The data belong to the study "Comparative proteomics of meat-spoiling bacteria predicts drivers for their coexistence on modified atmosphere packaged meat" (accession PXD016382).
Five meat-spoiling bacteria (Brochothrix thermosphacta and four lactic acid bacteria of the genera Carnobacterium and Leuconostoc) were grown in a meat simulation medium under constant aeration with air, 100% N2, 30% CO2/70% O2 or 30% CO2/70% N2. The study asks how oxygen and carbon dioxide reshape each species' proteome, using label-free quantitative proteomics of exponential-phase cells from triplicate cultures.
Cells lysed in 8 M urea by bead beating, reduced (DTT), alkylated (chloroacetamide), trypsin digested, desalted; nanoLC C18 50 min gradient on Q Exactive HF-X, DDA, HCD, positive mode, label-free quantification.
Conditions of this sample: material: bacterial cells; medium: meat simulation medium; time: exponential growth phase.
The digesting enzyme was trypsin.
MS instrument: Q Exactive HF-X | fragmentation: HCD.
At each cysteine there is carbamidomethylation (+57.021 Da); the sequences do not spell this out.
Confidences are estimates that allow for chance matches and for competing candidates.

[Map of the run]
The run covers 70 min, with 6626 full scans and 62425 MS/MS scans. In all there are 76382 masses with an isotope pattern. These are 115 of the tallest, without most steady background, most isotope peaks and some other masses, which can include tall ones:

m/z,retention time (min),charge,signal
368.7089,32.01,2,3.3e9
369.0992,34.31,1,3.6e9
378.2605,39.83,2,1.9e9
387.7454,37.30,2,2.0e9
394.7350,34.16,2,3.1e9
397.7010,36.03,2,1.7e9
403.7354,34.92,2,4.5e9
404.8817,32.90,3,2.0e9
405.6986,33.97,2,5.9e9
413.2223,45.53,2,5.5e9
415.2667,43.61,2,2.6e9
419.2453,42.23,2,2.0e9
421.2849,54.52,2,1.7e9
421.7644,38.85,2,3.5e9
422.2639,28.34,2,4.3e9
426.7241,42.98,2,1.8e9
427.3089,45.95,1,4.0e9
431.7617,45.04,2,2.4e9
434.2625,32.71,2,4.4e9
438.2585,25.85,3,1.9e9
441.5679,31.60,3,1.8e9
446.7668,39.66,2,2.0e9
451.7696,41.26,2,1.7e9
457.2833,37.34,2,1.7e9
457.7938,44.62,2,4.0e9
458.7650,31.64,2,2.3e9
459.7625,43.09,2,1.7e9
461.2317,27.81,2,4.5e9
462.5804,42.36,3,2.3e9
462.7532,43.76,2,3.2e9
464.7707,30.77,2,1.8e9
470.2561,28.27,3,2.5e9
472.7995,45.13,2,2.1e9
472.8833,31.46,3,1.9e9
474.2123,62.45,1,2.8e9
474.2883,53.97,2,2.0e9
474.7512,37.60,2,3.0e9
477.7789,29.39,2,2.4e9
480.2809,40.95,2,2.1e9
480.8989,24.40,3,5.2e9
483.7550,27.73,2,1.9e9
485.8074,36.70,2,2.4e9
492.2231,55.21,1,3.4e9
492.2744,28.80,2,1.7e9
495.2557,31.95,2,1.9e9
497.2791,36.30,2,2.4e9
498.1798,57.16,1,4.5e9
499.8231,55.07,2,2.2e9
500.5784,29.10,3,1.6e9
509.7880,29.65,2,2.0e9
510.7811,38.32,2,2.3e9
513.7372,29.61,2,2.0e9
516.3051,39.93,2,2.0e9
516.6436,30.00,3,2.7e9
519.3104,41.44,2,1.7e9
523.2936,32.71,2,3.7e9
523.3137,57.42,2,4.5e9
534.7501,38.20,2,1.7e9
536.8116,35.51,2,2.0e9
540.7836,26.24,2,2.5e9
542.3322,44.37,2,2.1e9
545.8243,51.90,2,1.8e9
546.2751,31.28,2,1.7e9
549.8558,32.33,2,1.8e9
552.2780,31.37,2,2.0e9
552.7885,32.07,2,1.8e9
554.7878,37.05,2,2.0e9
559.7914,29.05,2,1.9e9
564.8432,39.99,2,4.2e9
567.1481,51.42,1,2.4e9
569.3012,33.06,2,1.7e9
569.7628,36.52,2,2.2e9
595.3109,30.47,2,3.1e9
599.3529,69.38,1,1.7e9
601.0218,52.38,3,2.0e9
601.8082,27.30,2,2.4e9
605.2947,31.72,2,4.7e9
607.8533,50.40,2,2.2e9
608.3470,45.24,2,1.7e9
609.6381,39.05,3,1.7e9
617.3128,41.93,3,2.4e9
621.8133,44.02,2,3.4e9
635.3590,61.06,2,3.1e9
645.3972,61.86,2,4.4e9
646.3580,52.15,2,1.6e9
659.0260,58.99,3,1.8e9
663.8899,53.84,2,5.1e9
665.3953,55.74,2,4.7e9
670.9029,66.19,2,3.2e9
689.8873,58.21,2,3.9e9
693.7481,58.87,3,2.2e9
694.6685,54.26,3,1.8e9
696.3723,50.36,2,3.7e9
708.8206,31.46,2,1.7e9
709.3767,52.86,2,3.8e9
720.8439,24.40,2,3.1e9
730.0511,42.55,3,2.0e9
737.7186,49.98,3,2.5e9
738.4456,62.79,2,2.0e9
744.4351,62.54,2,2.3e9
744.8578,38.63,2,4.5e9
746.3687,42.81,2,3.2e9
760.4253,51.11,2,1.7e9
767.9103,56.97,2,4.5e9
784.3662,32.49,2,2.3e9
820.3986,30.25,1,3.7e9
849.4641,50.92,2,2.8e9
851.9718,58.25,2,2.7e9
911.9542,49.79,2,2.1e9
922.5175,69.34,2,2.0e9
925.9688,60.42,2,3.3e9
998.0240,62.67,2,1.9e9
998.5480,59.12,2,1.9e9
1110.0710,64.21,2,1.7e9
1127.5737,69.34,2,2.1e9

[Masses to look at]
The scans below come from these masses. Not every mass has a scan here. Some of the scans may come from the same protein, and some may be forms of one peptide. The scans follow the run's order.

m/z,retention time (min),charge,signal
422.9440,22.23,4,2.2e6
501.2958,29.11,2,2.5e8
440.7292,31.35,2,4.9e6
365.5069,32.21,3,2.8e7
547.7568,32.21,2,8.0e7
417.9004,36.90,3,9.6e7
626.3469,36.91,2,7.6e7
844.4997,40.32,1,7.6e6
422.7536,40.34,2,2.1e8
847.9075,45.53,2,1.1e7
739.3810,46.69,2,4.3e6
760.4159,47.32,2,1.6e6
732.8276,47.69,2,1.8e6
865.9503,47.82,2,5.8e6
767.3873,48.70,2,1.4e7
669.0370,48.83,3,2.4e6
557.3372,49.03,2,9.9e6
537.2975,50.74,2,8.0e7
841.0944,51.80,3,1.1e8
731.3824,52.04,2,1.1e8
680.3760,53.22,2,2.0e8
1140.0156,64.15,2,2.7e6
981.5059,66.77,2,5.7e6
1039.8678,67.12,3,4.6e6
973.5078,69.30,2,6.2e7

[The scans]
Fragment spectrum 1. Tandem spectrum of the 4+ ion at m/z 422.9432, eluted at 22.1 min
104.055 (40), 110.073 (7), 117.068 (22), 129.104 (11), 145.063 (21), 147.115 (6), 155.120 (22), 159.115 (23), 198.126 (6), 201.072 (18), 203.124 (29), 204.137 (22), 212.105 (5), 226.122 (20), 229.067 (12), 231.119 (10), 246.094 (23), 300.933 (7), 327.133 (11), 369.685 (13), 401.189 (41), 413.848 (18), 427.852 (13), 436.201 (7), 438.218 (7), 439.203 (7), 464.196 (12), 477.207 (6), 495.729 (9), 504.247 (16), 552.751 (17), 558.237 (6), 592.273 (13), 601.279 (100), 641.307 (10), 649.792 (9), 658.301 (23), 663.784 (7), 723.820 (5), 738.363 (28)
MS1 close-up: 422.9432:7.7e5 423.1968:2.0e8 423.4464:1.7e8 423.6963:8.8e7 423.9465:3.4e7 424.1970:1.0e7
Assignment: unidentified

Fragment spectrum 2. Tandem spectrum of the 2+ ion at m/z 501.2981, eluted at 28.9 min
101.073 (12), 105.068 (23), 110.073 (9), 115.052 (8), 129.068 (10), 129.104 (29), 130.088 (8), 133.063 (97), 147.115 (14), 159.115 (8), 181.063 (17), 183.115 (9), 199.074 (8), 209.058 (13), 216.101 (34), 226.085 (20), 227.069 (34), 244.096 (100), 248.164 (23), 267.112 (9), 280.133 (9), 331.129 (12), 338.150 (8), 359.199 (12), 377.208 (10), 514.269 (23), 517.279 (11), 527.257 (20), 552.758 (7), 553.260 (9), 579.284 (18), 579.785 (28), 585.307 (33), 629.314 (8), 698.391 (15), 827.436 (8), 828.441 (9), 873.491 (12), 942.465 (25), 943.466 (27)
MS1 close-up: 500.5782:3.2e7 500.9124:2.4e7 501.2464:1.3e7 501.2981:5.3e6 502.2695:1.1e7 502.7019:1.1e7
Assignment: KGSLVGVEGR 0.55
Protein: Single-stranded DNA-binding protein (ssb, A0AAW9KC82), if the peptide is right
Peak identities:
101.073 12 ?
105.068 23 ?
110.073 9 ?
115.052 8 ?
129.068 10 ?
129.104 29 ?
130.088 8 ?
133.063 97 ?
147.115 14 ?
159.115 8 ?
181.063 17 ?
183.115 9 ?
199.074 8 ?
209.058 13 ?
216.101 34 ?
226.085 20 ?
227.069 34 ?
244.096 100 ?
248.164 23 ?
267.112 9 ?
280.133 9 ?
331.129 12 ?
338.150 8 ?
359.199 12 ?
377.208 10 b8-NH3 2+
514.269 23 ?
517.279 11 y5
527.257 20 ?
552.758 7 ?
553.260 9 ?
579.284 18 ?
579.785 28 ?
585.307 33 ?
629.314 8 ?
698.391 15 ?
827.436 8 ?
828.441 9 ?
873.491 12 y9
942.465 25 ?
943.466 27 ?

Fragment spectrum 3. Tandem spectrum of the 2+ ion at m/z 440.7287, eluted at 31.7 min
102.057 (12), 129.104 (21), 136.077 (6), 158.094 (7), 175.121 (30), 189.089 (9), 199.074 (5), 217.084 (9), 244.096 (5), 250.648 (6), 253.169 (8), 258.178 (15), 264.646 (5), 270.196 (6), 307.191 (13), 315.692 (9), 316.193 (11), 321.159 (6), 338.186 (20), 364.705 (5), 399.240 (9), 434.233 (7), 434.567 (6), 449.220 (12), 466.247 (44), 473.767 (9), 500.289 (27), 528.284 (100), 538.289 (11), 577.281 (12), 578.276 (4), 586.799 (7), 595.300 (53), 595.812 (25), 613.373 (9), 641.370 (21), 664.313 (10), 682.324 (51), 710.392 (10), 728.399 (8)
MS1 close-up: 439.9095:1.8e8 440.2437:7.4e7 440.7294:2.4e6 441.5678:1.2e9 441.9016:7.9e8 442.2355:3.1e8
Assignment: no peptide assigned

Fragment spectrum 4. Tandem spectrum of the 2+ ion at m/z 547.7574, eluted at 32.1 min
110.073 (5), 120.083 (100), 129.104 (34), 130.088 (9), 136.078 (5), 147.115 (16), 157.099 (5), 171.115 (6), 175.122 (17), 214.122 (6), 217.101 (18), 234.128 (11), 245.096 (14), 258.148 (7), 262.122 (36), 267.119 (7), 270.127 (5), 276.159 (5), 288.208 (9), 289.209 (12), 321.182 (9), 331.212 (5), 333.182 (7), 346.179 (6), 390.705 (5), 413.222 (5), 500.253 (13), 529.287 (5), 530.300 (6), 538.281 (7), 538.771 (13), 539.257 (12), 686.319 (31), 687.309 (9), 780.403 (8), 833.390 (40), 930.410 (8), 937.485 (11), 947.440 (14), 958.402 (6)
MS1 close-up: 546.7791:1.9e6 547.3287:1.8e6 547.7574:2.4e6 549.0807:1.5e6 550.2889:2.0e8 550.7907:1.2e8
Assignment: FNFGESHEK 0.99
Protein: UPF0297 protein RAK27_16530 (RAK27_16530, A0AAW9K6B0)
Peak identities:
110.073 5 imm. H
120.083 100 imm. F
129.104 34 y1-H2O
130.088 9 y1-NH3
136.078 5 ?
147.115 16 y1
157.099 5 ?
171.115 6 ?
175.122 17 ?
214.122 6 ?
217.101 18 ?
234.128 11 a2
245.096 14 b2-NH3
258.148 7 y2-H2O
262.122 36 b2
267.119 7 ?
270.127 5 ?
276.159 5 y2
288.208 9 ?
289.209 12 ?
321.182 9 ?
331.212 5 ?
333.182 7 ?
346.179 6 ?
390.705 5 ?
413.222 5 y3
500.253 13 y4
529.287 5 ?
530.300 6 ?
538.281 7 ?
538.771 13 ?
539.257 12 ?
686.319 31 y6
687.309 9 ?
780.403 8 ?
833.390 40 y7
930.410 8 y8-NH3
937.485 11 ?
947.440 14 y8
958.402 6 ?

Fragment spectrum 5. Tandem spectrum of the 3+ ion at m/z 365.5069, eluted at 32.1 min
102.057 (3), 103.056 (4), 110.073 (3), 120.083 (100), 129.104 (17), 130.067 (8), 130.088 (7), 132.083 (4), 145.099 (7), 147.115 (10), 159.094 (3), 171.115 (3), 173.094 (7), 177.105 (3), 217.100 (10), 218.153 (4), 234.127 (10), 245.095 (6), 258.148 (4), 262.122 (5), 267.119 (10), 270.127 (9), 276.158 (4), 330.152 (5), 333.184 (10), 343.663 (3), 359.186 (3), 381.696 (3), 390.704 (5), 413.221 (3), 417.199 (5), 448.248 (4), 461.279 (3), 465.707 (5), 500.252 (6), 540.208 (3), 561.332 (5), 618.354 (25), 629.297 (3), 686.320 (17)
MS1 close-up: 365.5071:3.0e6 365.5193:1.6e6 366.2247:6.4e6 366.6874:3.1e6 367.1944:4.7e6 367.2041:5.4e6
The same neutral mass as scan 4, at another charge and at about the same time. Recurring here: that scan's b2, y1, y2, y3, y4 and y6.
Assignment: FNFGESHEK 0.99
Protein: UPF0297 protein RAK27_16530 (RAK27_16530, A0AAW9K6B0)
Peak identities:
102.057 3 imm. E
103.056 4 ?
110.073 3 imm. H
120.083 100 imm. F
129.104 17 y1-H2O
130.067 8 ?
130.088 7 y1-NH3
132.083 4 ?
145.099 7 ?
147.115 10 y1
159.094 3 ?
171.115 3 ?
173.094 7 ?
177.105 3 ?
217.100 10 ?
218.153 4 ?
234.127 10 a2
245.095 6 b2-NH3
258.148 4 y2-H2O
262.122 5 b2
267.119 10 ?
270.127 9 ?
276.158 4 y2
330.152 5 ?
333.184 10 ?
343.663 3 y6 2+
359.186 3 ?
381.696 3 ?
390.704 5 ?
413.221 3 y3
417.199 5 y7 2+
448.248 4 ?
461.279 3 ?
465.707 5 y8-NH3 2+
500.252 6 y4
540.208 3 ?
561.332 5 ?
618.354 25 ?
629.297 3 y5
686.320 17 y6

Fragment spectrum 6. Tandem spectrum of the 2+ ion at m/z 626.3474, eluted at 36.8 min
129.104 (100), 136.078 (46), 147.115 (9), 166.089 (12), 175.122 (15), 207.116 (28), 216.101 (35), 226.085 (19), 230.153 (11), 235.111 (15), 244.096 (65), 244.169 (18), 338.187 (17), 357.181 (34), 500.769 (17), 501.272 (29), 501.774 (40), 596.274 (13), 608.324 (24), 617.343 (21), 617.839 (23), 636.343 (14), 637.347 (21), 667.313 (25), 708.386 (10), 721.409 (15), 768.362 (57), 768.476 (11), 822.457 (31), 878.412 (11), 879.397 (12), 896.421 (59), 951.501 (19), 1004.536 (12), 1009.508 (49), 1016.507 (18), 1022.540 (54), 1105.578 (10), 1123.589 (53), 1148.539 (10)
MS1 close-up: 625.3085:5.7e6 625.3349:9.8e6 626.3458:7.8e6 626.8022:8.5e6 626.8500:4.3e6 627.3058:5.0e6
Assignment: KTAETLANFTR 0.99
Protein: Single-stranded DNA-binding protein (ssb, A0AAW9KC82)
Peak identities:
129.104 100 ?
136.078 46 ?
147.115 9 ?
166.089 12 ?
175.122 15 y1
207.116 28 ?
216.101 35 ?
226.085 19 ?
230.153 11 b2
235.111 15 ?
244.096 65 ?
244.169 18 ?
338.187 17 ?
357.181 34 ?
500.769 17 ?
501.272 29 ?
501.774 40 ?
596.274 13 ?
608.324 24 y5
617.343 21 prec-H2O 2+
617.839 23 prec-NH3 2+
636.343 14 ?
637.347 21 ?
667.313 25 ?
708.386 10 ?
721.409 15 y6
768.362 57 ?
768.476 11 ?
822.457 31 y7
878.412 11 ?
879.397 12 ?
896.421 59 ?
951.501 19 y8
1004.536 12 y9-H2O
1009.508 49 ?
1016.507 18 ?
1022.540 54 y9
1105.578 10 y10-H2O
1123.589 53 y10
1148.539 10 ?

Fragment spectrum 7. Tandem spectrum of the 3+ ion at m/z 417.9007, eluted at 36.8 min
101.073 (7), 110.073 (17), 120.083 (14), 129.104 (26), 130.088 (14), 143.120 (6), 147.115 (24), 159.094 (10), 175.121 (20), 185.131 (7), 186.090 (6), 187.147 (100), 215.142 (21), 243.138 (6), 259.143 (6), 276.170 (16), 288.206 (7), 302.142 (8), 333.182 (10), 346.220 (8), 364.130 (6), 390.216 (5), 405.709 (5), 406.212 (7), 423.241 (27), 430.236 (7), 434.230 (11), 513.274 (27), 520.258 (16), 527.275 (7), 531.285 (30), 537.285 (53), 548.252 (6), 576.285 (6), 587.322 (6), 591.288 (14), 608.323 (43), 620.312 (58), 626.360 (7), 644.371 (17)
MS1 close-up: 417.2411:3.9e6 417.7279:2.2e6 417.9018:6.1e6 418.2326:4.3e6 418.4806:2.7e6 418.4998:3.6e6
Assignment: KTAETLANFTR 0.99
Protein: Single-stranded DNA-binding protein (ssb, A0AAW9KC82)
Peak identities:
101.073 7 ?
110.073 17 ?
120.083 14 imm. F
129.104 26 ?
130.088 14 ?
143.120 6 ?
147.115 24 ?
159.094 10 ?
175.121 20 y1
185.131 7 internal-LA
186.090 6 internal-AN
187.147 100 internal-TL-CO
215.142 21 internal-TL
243.138 6 ?
259.143 6 y2-NH3
276.170 16 y2
288.206 7 ?
302.142 8 ?
333.182 10 ?
346.220 8 ?
364.130 6 ?
390.216 5 ?
405.709 5 ?
406.212 7 y3-NH3
423.241 27 y3
430.236 7 b4
434.230 11 ?
513.274 27 b5-H2O
520.258 16 y4-NH3
527.275 7 ?
531.285 30 b5
537.285 53 y4
548.252 6 ?
576.285 6 ?
587.322 6 ?
591.288 14 ?
608.323 43 y5
620.312 58 ?
626.360 7 b6-H2O
644.371 17 b6

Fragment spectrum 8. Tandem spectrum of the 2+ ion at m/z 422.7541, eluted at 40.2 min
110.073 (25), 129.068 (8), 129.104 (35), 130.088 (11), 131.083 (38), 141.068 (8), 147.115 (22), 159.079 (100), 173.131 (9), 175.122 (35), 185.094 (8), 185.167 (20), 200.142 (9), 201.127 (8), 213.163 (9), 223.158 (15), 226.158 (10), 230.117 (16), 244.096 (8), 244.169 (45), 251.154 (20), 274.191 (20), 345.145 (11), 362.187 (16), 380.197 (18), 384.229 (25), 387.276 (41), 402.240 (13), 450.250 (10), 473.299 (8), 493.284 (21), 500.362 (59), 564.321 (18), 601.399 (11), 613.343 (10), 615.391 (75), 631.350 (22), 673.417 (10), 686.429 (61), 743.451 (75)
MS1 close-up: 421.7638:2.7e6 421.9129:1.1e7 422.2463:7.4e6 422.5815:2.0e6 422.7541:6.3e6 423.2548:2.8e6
Assignment: TGADLLVR 0.99
Protein: dTDP-glucose 4,6-dehydratase (rfbB, A0AAW9K6B7)
Peak identities:
110.073 25 ?
129.068 8 internal-GA
129.104 35 ?
130.088 11 ?
131.083 38 a2
141.068 8 b2-H2O
147.115 22 ?
159.079 100 b2
173.131 9 ?
175.122 35 y1
185.094 8 ?
185.167 20 internal-LV-CO
200.142 9 ?
201.127 8 ?
213.163 9 internal-LV
223.158 15 ?
226.158 10 ?
230.117 16 b3
244.096 8 internal-GAD
244.169 45 ?
251.154 20 ?
274.191 20 y2
345.145 11 b4
362.187 16 ?
380.197 18 ?
384.229 25 ?
387.276 41 y3
402.240 13 ?
450.250 10 ?
473.299 8 ?
493.284 21 ?
500.362 59 y4
564.321 18 ?
601.399 11 ?
613.343 10 ?
615.391 75 y5
631.350 22 ?
673.417 10 ?
686.429 61 y6
743.451 75 y7
Apparently also in the isolation window: HIELAANIGTPK, charge 3, m/z 421.91; its peaks: y1 147.115, y2 244.169, b2 251.154, b3 380.197, y4 402.240, b4 493.284, b5 564.321

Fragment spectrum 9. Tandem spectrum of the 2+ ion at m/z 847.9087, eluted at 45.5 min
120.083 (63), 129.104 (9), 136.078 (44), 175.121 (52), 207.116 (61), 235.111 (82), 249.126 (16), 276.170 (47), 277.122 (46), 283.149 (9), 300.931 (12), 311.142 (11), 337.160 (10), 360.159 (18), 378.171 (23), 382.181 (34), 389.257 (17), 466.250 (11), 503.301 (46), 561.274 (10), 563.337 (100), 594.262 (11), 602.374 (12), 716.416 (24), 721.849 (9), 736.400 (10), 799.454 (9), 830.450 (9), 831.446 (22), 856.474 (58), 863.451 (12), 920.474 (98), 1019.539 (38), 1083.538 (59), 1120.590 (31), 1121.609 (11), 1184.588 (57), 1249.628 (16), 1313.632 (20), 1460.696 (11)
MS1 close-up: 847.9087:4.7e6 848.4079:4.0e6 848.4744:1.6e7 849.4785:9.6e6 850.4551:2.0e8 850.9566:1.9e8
Assignment: AYFETYGM(ox)NVNITR 0.99
Protein: dTDP-glucose 4,6-dehydratase (rfbB, A0AAW9K6B7)
Peak identities:
120.083 63 imm. F
129.104 9 ?
136.078 44 imm. Y
175.121 52 y1
207.116 61 a2
235.111 82 b2
249.126 16 internal-FE-CO
276.170 47 y2
277.122 46 internal-FE
283.149 9 internal-YF-CO
300.931 12 ?
311.142 11 internal-YF
337.160 10 ?
360.159 18 internal-FET-H2O
378.171 23 internal-FET
382.181 34 b3
389.257 17 y3
466.250 11 ?
503.301 46 y4
561.274 10 ?
563.337 100 ?
594.262 11 b5-H2O
602.374 12 y5
716.416 24 y6
721.849 9 y12-H2O 2+
736.400 10 ?
799.454 9 y7-CH4SO
830.450 9 ?
831.446 22 ?
856.474 58 y8-CH4SO
863.451 12 y7
920.474 98 y8
1019.539 38 y9-CH4SO
1083.538 59 y9
1120.590 31 y10-CH4SO
1121.609 11 ?
1184.588 57 y10
1249.628 16 y11-CH4SO
1313.632 20 y11
1460.696 11 y12

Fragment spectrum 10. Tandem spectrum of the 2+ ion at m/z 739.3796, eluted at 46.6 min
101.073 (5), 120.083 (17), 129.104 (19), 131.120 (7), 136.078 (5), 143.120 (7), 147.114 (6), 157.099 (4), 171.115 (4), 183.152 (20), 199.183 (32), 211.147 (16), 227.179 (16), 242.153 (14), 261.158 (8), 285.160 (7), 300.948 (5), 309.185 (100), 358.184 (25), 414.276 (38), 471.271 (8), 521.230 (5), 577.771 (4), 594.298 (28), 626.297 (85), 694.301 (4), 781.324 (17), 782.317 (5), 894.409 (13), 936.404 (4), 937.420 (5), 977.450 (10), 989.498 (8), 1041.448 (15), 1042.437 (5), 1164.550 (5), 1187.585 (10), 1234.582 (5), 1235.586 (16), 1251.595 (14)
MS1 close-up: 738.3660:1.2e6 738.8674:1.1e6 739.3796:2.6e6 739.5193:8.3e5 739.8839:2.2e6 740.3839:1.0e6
Assignment: LIPLM(ox)ISNGM(ox)DNK 0.90
Protein: dTDP-glucose 4,6-dehydratase (rfbB, A0AAW9K6B7)
Peak identities:
101.073 5 ?
120.083 17 ?
129.104 19 y1-H2O
131.120 7 ?
136.078 5 ?
143.120 7 ?
147.114 6 y1
157.099 4 ?
171.115 4 ?
183.152 20 ?
199.183 32 a2
211.147 16 ?
227.179 16 b2
242.153 14 ?
261.158 8 y2
285.160 7 ?
300.948 5 ?
309.185 100 ?
358.184 25 internal-PLM(ox)
414.276 38 ?
471.271 8 internal-IPLM(ox)
521.230 5 y9 2+
577.771 4 y10 2+
594.298 28 y11-CH4SO 2+
626.297 85 y11 2+
694.301 4 ?
781.324 17 y7
782.317 5 ?
894.409 13 y8
936.404 4 ?
937.420 5 ?
977.450 10 y9-CH4SO
989.498 8 ?
1041.448 15 y9
1042.437 5 ?
1164.550 5 ?
1187.585 10 y11-CH4SO
1234.582 5 ?
1235.586 16 ?
1251.595 14 y11

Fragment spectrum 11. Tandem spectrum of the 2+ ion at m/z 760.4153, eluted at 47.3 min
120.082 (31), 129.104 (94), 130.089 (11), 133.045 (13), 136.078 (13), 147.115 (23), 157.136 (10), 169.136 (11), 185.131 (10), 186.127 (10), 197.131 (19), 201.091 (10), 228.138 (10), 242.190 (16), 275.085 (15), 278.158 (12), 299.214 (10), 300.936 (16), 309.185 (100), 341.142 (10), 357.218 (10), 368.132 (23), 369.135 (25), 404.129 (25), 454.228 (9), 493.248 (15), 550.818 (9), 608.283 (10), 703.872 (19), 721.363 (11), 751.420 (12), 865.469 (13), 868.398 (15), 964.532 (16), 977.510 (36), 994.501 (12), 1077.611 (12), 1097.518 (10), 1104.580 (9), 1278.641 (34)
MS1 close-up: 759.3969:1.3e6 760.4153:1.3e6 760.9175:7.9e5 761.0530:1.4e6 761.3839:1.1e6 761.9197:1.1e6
Assignment: LKDSVGEVEATLMK 0.90
Protein: Endonuclease III (nth, A0AAW9K0V4)
Peak identities:
120.082 31 ?
129.104 94 y1-H2O
130.089 11 y1-NH3
133.045 13 ?
136.078 13 ?
147.115 23 y1
157.136 10 ?
169.136 11 ?
185.131 10 ?
186.127 10 ?
197.131 19 ?
201.091 10 ?
228.138 10 ?
242.190 16 b2
275.085 15 ?
278.158 12 y2
299.214 10 ?
300.936 16 ?
309.185 100 ?
341.142 10 ?
357.218 10 b3
368.132 23 ?
369.135 25 ?
404.129 25 ?
454.228 9 ?
493.248 15 ?
550.818 9 ?
608.283 10 ?
703.872 19 y13 2+
721.363 11 ?
751.420 12 ?
865.469 13 ?
868.398 15 ?
964.532 16 ?
977.510 36 y9
994.501 12 ?
1077.611 12 ?
1097.518 10 ?
1104.580 9 ?
1278.641 34 y12

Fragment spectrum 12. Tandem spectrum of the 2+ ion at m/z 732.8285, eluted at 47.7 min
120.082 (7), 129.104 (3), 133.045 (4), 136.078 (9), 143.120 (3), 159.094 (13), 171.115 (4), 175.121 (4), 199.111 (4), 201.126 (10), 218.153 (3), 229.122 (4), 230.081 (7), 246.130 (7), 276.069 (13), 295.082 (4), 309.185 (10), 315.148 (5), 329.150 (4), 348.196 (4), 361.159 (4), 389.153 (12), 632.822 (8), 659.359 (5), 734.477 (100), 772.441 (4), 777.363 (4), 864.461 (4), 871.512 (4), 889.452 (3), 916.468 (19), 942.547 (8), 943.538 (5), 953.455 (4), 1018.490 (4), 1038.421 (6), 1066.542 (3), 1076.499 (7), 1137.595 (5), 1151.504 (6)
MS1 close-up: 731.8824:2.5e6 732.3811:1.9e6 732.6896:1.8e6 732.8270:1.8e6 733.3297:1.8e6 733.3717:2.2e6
Assignment: CDICPLLEECR 0.90
Protein: Endonuclease III (nth, A0AAW9K0V4)
Peak identities:
120.082 7 ?
129.104 3 ?
133.045 4 a1
136.078 9 ?
143.120 3 ?
159.094 13 ?
171.115 4 ?
175.121 4 y1
199.111 4 ?
201.126 10 ?
218.153 3 ?
229.122 4 ?
230.081 7 ?
246.130 7 ?
276.069 13 b2
295.082 4 ?
309.185 10 ?
315.148 5 ?
329.150 4 ?
348.196 4 ?
361.159 4 a3
389.153 12 b3
632.822 8 ?
659.359 5 ?
734.477 100 ?
772.441 4 ?
777.363 4 ?
864.461 4 ?
871.512 4 ?
889.452 3 ?
916.468 19 y7
942.547 8 ?
943.538 5 ?
953.455 4 ?
1018.490 4 ?
1038.421 6 ?
1066.542 3 ?
1076.499 7 y8
1137.595 5 ?
1151.504 6 ?
Apparently also in the isolation window: ALYVETEDAVQAR, charge 2, m/z 732.88; its peaks: b3 348.196, y6 659.359, y8 889.452, y9 1018.490

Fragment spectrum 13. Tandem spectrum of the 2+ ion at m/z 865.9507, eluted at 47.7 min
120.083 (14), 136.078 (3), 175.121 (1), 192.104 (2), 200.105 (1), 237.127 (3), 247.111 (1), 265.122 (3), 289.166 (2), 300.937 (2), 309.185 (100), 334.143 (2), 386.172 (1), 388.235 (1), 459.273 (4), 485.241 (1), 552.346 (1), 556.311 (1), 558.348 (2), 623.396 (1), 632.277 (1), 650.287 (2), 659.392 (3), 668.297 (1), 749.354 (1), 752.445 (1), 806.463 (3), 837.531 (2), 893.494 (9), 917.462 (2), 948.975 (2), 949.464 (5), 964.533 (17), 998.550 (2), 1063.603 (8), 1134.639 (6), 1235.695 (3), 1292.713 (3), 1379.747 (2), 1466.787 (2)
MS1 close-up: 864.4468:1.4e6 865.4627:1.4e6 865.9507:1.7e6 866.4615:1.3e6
Assignment: YTSSGTAVASFTVAVNR 0.99
Protein: Single-stranded DNA-binding protein (ssb, A0AAW9KC82)
Peak identities:
120.083 14 imm. F
136.078 3 imm. Y
175.121 1 y1
192.104 2 ?
200.105 1 ?
237.127 3 a2
247.111 1 b2-H2O
265.122 3 b2
289.166 2 y2
300.937 2 ?
309.185 100 ?
334.143 2 b3-H2O
386.172 1 ?
388.235 1 y3
459.273 4 y4
485.241 1 ?
552.346 1 ?
556.311 1 ?
558.348 2 y5
623.396 1 ?
632.277 1 ?
650.287 2 b7-H2O
659.392 3 y6
668.297 1 b7
749.354 1 b8-H2O
752.445 1 ?
806.463 3 y7
837.531 2 ?
893.494 9 y8
917.462 2 ?
948.975 2 ?
949.464 5 ?
964.533 17 y9
998.550 2 ?
1063.603 8 y10
1134.639 6 y11
1235.695 3 y12
1292.713 3 y13
1379.747 2 y14
1466.787 2 y15

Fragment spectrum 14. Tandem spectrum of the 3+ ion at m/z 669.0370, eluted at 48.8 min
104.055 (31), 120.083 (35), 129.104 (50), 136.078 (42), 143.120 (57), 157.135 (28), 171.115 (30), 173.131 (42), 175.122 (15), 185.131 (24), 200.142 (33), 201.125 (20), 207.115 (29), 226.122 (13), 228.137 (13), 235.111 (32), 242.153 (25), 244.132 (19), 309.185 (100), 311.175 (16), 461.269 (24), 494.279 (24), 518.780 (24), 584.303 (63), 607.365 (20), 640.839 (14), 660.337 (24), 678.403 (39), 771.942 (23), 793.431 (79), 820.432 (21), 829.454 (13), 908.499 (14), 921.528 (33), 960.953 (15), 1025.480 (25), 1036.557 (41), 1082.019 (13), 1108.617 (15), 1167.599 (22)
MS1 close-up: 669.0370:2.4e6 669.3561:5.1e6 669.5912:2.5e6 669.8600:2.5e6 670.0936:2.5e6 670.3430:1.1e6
Assignment: no reliable match

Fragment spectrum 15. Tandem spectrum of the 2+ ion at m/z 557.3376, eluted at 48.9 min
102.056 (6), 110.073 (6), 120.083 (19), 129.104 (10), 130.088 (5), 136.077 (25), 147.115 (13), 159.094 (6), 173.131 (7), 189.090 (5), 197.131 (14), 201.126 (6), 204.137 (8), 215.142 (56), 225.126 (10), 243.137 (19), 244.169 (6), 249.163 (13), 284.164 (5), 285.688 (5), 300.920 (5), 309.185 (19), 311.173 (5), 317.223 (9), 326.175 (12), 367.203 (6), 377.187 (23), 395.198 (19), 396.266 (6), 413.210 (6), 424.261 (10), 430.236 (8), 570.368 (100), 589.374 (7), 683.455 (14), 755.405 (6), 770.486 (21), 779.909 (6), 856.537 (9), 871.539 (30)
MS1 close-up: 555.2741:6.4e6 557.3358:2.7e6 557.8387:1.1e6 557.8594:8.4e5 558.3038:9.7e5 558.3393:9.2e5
Assignment: ELTSLPGVGIK 0.99
Protein: Endonuclease III (nth, A0AAW9K0V4)
Peak identities:
102.056 6 a1
110.073 6 ?
120.083 19 ?
129.104 10 y1-H2O
130.088 5 y1-NH3
136.077 25 ?
147.115 13 y1
159.094 6 ?
173.131 7 internal-SL-CO
189.090 5 internal-TS
197.131 14 ?
201.126 6 internal-SL
204.137 8 ?
215.142 56 a2
225.126 10 b2-H2O
243.137 19 b2
244.169 6 ?
249.163 13 ?
284.164 5 ?
285.688 5 y6 2+
300.920 5 ?
309.185 19 ?
311.173 5 internal-PGVG
317.223 9 y3
326.175 12 b3-H2O
367.203 6 ?
377.187 23 ?
395.198 19 ?
396.266 6 ?
413.210 6 b4-H2O
424.261 10 internal-PGVGI
430.236 8 ?
570.368 100 y6
589.374 7 ?
683.455 14 y7
755.405 6 ?
770.486 21 y8
779.909 6 ?
856.537 9 ?
871.539 30 y9

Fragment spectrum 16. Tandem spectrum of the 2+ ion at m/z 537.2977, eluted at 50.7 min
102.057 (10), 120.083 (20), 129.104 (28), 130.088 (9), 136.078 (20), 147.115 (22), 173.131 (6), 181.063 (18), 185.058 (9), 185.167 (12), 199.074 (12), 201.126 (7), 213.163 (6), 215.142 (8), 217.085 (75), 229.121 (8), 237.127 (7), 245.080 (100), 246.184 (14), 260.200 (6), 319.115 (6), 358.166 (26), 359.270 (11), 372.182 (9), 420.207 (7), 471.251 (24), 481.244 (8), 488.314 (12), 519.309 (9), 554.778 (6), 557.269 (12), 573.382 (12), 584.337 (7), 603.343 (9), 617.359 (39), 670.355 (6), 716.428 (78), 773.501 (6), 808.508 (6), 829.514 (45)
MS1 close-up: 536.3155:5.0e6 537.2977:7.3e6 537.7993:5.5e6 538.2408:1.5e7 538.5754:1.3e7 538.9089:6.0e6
Assignment: DEIVEELVK 0.99
Protein: UPF0297 protein RAK27_16530 (RAK27_16530, A0AAW9K6B0)
Peak identities:
102.057 10 imm. E
120.083 20 ?
129.104 28 y1-H2O
130.088 9 y1-NH3
136.078 20 ?
147.115 22 y1
173.131 6 ?
181.063 18 ?
185.058 9 ?
185.167 12 internal-IV-CO
199.074 12 ?
201.126 7 internal-VE-CO
213.163 6 internal-IV
215.142 8 ?
217.085 75 a2
229.121 8 internal-VE
237.127 7 ?
245.080 100 b2
246.184 14 y2
260.200 6 ?
319.115 6 ?
358.166 26 b3
359.270 11 y3
372.182 9 internal-EEL
420.207 7 ?
471.251 24 internal-EIVE
481.244 8 ?
488.314 12 y4
519.309 9 ?
554.778 6 ?
557.269 12 ?
573.382 12 ?
584.337 7 ?
603.343 9 ?
617.359 39 y5
670.355 6 ?
716.428 78 y6
773.501 6 ?
808.508 6 ?
829.514 45 y7

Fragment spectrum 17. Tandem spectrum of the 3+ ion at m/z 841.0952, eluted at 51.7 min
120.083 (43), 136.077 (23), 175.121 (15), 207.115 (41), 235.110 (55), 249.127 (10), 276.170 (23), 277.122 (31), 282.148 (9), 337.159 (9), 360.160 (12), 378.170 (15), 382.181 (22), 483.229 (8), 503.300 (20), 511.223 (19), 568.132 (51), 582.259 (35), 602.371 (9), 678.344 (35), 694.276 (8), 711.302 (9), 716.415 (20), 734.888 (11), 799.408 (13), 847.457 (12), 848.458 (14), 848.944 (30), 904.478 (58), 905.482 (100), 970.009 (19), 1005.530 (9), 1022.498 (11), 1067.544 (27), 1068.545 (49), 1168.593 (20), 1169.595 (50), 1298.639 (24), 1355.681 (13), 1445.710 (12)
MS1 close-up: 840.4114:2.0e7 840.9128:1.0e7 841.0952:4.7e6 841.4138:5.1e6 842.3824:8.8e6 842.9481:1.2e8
Assignment: TGADLLVRAYYETYGMNVNITR picked at isotope +1 0.90
Protein: a variant or close relative of dTDP-glucose 4,6-dehydratase (rfbB, A0AAW9K6B7)
Peak identities:
120.083 43 ?
136.077 23 imm. Y
175.121 15 y1
207.115 41 ?
235.110 55 ?
249.127 10 ?
276.170 23 y2
277.122 31 ?
282.148 9 ?
337.159 9 ?
360.160 12 ?
378.170 15 ?
382.181 22 ?
483.229 8 ?
503.300 20 y4
511.223 19 ?
568.132 51 ?
582.259 35 ?
602.371 9 y5
678.344 35 ?
694.276 8 ?
711.302 9 ?
716.415 20 y6
734.888 11 ?
799.408 13 ?
847.457 12 y7
848.458 14 y7 iso1
848.944 30 ?
904.478 58 y8
905.482 100 y8 iso1
970.009 19 ?
1005.530 9 ?
1022.498 11 ?
1067.544 27 y9
1068.545 49 y9 iso1
1168.593 20 y10
1169.595 50 y10 iso1
1298.639 24 ?
1355.681 13 ?
1445.710 12 ?

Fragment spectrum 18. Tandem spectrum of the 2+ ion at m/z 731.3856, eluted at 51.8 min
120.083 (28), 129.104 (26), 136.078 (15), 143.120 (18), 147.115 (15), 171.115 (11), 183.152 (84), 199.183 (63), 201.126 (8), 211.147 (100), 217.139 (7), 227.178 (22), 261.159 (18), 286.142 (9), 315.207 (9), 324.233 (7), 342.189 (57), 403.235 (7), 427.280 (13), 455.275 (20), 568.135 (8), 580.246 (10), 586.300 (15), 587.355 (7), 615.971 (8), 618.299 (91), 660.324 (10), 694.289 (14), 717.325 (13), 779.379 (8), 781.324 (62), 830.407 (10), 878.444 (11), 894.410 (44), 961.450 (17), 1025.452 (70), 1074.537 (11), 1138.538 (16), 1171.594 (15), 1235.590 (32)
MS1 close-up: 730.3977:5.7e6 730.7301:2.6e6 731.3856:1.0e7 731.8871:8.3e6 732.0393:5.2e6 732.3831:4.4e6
Compared with scan 10, this peptide measures about 15.99 Da lighter. The peaks in common include scan 10's b2, y1, y2, y7 and y8. Shifted by that mass, divided by the ion's charge: scan 10's y9 to 1025.452, y11 to 1235.590, y11 2+ to 618.299.
Assignment: LIPLMISNGM(ox)DNK 0.99
Protein: dTDP-glucose 4,6-dehydratase (rfbB, A0AAW9K6B7)
Peak identities:
120.083 28 ?
129.104 26 y1-H2O
136.078 15 ?
143.120 18 ?
147.115 15 y1
171.115 11 ?
183.152 84 internal-IP-CO
199.183 63 a2
201.126 8 internal-IS
211.147 100 internal-IP
217.139 7 ?
227.178 22 b2
261.159 18 y2
286.142 9 ?
315.207 9 ?
324.233 7 b3
342.189 57 internal-PLM
403.235 7 ?
427.280 13 ?
455.275 20 internal-IPLM
568.135 8 ?
580.246 10 y5
586.300 15 y11-CH4SO 2+
587.355 7 ?
615.971 8 ?
618.299 91 y11 2+
660.324 10 ?
694.289 14 y6
717.325 13 y7-CH4SO
779.379 8 ?
781.324 62 y7
830.407 10 y8-CH4SO
878.444 11 ?
894.410 44 y8
961.450 17 y9-CH4SO
1025.452 70 y9
1074.537 11 y10-CH4SO
1138.538 16 y10
1171.594 15 y11-CH4SO
1235.590 32 y11

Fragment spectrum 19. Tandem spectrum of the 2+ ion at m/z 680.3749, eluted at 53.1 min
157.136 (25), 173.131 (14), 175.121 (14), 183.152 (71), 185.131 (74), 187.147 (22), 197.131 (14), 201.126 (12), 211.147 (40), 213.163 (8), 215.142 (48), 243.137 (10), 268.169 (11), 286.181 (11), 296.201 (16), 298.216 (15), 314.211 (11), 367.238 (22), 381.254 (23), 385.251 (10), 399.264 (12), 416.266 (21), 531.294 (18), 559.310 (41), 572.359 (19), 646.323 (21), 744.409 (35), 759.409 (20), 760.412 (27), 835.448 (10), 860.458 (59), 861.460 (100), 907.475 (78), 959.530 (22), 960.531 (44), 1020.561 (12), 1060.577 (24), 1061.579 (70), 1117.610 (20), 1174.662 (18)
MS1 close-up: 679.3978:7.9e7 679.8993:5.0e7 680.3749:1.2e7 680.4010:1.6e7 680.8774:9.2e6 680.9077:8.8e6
Assignment: ELPIYGDGLNIR 0.99
Protein: dTDP-glucose 4,6-dehydratase (rfbB, A0AAW9K6B7)
Peak identities:
157.136 25 ?
173.131 14 ?
175.121 14 y1
183.152 71 ?
185.131 74 ?
187.147 22 ?
197.131 14 ?
201.126 12 ?
211.147 40 ?
213.163 8 ?
215.142 48 a2
243.137 10 b2
268.169 11 ?
286.181 11 ?
296.201 16 ?
298.216 15 ?
314.211 11 ?
367.238 22 ?
381.254 23 ?
385.251 10 ?
399.264 12 ?
416.266 21 ?
531.294 18 ?
559.310 41 y10 2+
572.359 19 y5
646.323 21 ?
744.409 35 y7
759.409 20 ?
760.412 27 ?
835.448 10 ?
860.458 59 ?
861.460 100 ?
907.475 78 y8
959.530 22 ?
960.531 44 ?
1020.561 12 y9
1060.577 24 ?
1061.579 70 ?
1117.610 20 y10
1174.662 18 ?
Apparently also in the isolation window: IAITVTIDDAVAR, charge 2, m/z 679.40; its peaks: b2 185.131, b3 298.216, b4 399.264, y4 416.266, y5 531.294, y6 646.323, y7 759.409, y8 860.458, y9 959.530, y10 1060.577

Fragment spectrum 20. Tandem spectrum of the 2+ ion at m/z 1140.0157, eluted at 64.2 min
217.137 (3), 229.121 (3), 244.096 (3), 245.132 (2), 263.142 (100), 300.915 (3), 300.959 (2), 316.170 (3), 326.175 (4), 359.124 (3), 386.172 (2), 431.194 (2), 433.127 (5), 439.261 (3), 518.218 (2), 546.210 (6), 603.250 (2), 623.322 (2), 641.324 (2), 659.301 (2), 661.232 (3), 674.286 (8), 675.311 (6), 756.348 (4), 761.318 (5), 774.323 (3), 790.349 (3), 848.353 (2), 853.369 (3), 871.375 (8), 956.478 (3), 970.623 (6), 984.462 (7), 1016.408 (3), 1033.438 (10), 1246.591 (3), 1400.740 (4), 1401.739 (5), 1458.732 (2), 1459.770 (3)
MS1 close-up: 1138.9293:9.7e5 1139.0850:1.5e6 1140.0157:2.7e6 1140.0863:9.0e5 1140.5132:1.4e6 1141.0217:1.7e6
Assignment: NEDPFASSGQPIDISDDDLPF 0.90
Protein: Single-stranded DNA-binding protein (ssb, A0AAW9KC82)
Peak identities:
217.137 3 ?
229.121 3 internal-ID
244.096 3 b2
245.132 2 y2-H2O
263.142 100 y2
300.915 3 ?
300.959 2 ?
316.170 3 internal-PFA
326.175 4 internal-PID
359.124 3 b3
386.172 2 ?
431.194 2 ?
433.127 5 internal-SDDD
439.261 3 internal-PIDI
518.218 2 ?
546.210 6 ?
603.250 2 b5
623.322 2 ?
641.324 2 internal-PIDISD
659.301 2 ?
661.232 3 ?
674.286 8 b6
675.311 6 ?
756.348 4 ?
761.318 5 b7
774.323 3 ?
790.349 3 ?
848.353 2 b8
853.369 3 ?
871.375 8 ?
956.478 3 ?
970.623 6 ?
984.462 7 ?
1016.408 3 b10-NH3
1033.438 10 b10
1246.591 3 y11
1400.740 4 ?
1401.739 5 ?
1458.732 2 ?
1459.770 3 ?

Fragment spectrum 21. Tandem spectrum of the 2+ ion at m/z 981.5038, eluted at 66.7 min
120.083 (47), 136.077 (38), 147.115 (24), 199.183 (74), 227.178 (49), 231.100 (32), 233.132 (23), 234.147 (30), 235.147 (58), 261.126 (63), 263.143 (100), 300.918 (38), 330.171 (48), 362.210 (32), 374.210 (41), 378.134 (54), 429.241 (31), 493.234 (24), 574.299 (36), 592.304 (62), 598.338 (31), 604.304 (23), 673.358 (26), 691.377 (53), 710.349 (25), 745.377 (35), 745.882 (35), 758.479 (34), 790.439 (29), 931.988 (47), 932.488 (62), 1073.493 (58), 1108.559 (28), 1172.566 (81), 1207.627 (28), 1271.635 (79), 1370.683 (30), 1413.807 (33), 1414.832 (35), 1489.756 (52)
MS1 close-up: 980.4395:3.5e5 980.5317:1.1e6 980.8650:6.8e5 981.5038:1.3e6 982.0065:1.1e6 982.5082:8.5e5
Assignment: VYVTEVVVDTFSM(ox)LESK 0.99
Protein: Single-stranded DNA-binding protein (ssb, A0AAW9KC82)
Peak identities:
120.083 47 imm. F
136.077 38 imm. Y
147.115 24 y1
199.183 74 ?
227.178 49 ?
231.100 32 internal-TE
233.132 23 ?
234.147 30 y2
235.147 58 a2
261.126 63 ?
263.143 100 b2
300.918 38 ?
330.171 48 internal-VTE
362.210 32 b3
374.210 41 ?
378.134 54 ?
429.241 31 internal-VTEV
493.234 24 internal-YVTE
574.299 36 b5-H2O
592.304 62 b5
598.338 31 ?
604.304 23 ?
673.358 26 b6-H2O
691.377 53 b6
710.349 25 y6
745.377 35 ?
745.882 35 ?
758.479 34 ?
790.439 29 b7
931.988 47 ?
932.488 62 ?
1073.493 58 y9
1108.559 28 y10-CH4SO
1172.566 81 y10
1207.627 28 y11-CH4SO
1271.635 79 y11
1370.683 30 ?
1413.807 33 ?
1414.832 35 ?
1489.756 52 ?

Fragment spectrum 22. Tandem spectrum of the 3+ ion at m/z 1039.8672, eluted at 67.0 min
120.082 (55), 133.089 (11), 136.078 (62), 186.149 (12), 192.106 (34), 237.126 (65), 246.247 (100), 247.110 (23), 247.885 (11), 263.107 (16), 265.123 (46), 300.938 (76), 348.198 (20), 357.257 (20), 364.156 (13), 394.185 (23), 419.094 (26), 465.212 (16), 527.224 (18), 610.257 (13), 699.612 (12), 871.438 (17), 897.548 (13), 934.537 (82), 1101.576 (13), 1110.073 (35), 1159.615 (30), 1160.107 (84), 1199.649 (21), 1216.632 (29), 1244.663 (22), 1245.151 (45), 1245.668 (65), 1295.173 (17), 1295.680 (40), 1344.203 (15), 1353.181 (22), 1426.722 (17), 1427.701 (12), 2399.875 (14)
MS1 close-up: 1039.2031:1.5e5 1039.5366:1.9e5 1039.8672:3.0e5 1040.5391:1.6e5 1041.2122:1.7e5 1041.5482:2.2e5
Assignment: YTFDTGIVETIEWYQANEAWWRPLK picked at isotope +1 0.90
Protein: dTDP-glucose 4,6-dehydratase (rfbB, A0AAW9K6B7)
Peak identities:
120.082 55 imm. F
133.089 11 ?
136.078 62 imm. Y
186.149 12 ?
192.106 34 ?
237.126 65 a2
246.247 100 ?
247.110 23 b2-H2O
247.885 11 ?
263.107 16 ?
265.123 46 b2
300.938 76 ?
348.198 20 ?
357.257 20 y3
364.156 13 internal-TFD
394.185 23 b3-H2O
419.094 26 ?
465.212 16 ?
527.224 18 b4
610.257 13 b5-H2O
699.612 12 ?
871.438 17 ?
897.548 13 ?
934.537 82 ?
1101.576 13 y17-H2O 2+
1110.073 35 ?
1159.615 30 ?
1160.107 84 y18 2+
1199.649 21 y9
1216.632 29 y19 2+
1244.663 22 ?
1245.151 45 y20 2+
1245.668 65 ?
1295.173 17 ?
1295.680 40 y21 2+
1344.203 15 y22-H2O 2+
1353.181 22 y22 2+
1426.722 17 y23 2+
1427.701 12 ?
2399.875 14 ?

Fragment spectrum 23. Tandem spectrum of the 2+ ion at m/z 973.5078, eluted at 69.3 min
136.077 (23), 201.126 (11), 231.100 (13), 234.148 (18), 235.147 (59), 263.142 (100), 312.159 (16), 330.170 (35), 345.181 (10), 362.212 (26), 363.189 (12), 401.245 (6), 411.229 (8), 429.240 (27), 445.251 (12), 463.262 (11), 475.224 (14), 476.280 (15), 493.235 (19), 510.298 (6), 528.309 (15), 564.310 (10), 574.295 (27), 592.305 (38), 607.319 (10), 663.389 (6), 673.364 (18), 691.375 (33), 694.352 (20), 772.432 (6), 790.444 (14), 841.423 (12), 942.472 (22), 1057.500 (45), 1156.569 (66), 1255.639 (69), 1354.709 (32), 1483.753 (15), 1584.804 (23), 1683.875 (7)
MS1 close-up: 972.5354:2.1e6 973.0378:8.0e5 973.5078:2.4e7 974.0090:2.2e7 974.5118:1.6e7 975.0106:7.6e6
Compared with scan 21, this peptide measures about 15.99 Da lighter. The peaks in common include that scan's b2, b3, b5, b6, b7 and y2. Moved by the same mass: that scan's y6 to 694.352, y9 to 1057.500, y10 to 1156.569, y11 to 1255.639.
Assignment: VYVTEVVVDTFSMLESK 0.99
Protein: Single-stranded DNA-binding protein (ssb, A0AAW9KC82)
Peak identities:
136.077 23 imm. Y
201.126 11 internal-VT
231.100 13 internal-TE
234.148 18 y2
235.147 59 a2
263.142 100 b2
312.159 16 internal-VTE-H2O
330.170 35 internal-VTE
345.181 10 y3-H2O
362.212 26 b3
363.189 12 y3
401.245 6 ?
411.229 8 ?
429.240 27 internal-VTEV
445.251 12 b4-H2O
463.262 11 b4
475.224 14 ?
476.280 15 y4
493.235 19 internal-YVTE
510.298 6 ?
528.309 15 ?
564.310 10 a5
574.295 27 b5-H2O
592.305 38 b5
607.319 10 y5
663.389 6 ?
673.364 18 b6-H2O
691.375 33 b6
694.352 20 y6
772.432 6 b7-H2O
790.444 14 b7
841.423 12 y7
942.472 22 y8
1057.500 45 y9
1156.569 66 y10
1255.639 69 y11
1354.709 32 y12
1483.753 15 y13
1584.804 23 y14
1683.875 7 y15

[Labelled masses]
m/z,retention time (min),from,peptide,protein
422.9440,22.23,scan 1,unlabelled,-
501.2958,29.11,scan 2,KGSLVGVEGR (uncertain),"ssb, if the peptide is right"
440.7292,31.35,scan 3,unlabelled,-
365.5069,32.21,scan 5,FNFGESHEK,UPF0297 protein RAK27_16530 (A0AAW9K6B0)
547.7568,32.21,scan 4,FNFGESHEK,UPF0297 protein RAK27_16530 (A0AAW9K6B0)
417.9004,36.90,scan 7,KTAETLANFTR,ssb
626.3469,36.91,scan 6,KTAETLANFTR,ssb
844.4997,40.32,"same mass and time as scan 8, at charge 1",TGADLLVR,rfbB
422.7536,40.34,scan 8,TGADLLVR,rfbB
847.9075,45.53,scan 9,AYFETYGM(ox)NVNITR,rfbB
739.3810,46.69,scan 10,LIPLM(ox)ISNGM(ox)DNK,rfbB
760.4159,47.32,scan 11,LKDSVGEVEATLMK,nth
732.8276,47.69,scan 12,CDICPLLEECR,nth
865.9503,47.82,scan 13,YTSSGTAVASFTVAVNR,ssb
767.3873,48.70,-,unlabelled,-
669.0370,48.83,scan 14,unlabelled,-
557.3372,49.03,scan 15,ELTSLPGVGIK,nth
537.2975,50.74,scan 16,DEIVEELVK,UPF0297 protein RAK27_16530 (A0AAW9K6B0)
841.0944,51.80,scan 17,TGADLLVRAYYETYGMNVNITR picked at isotope +1,a variant or close relative of rfbB
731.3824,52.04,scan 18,LIPLMISNGM(ox)DNK,rfbB
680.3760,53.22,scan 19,ELPIYGDGLNIR,rfbB
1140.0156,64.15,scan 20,NEDPFASSGQPIDISDDDLPF,ssb
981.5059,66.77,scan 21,VYVTEVVVDTFSM(ox)LESK,ssb
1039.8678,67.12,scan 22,YTFDTGIVETIEWYQANEAWWRPLK picked at isotope +1,rfbB
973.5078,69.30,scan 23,VYVTEVVVDTFSMLESK,ssb

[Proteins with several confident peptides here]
- Scans 4, 5 and 16: 2 peptides of UPF0297 protein RAK27_16530 (RAK27_16530, A0AAW9K6B0). These scans cover residues 10-18 and 70-78 of its 89 residues.
- Scans 6, 7, 13, 20, 21 and 23: 4 peptides of Single-stranded DNA-binding protein (ssb, A0AAW9KC82). These scans cover residues 19-35, 56-66, 90-106 and 163-183 of its 183 residues. Scan 2 may belong here too.
- Scans 8, 9, 10, 17, 18, 19 and 22: 6 peptides of dTDP-glucose 4,6-dehydratase (rfbB, A0AAW9K6B7) or of its close relatives.
- Scans 11, 12 and 15: 3 peptides of Endonuclease III (nth, A0AAW9K0V4). These scans cover residues 111-121, 154-167 and 196-206 of its 214 residues.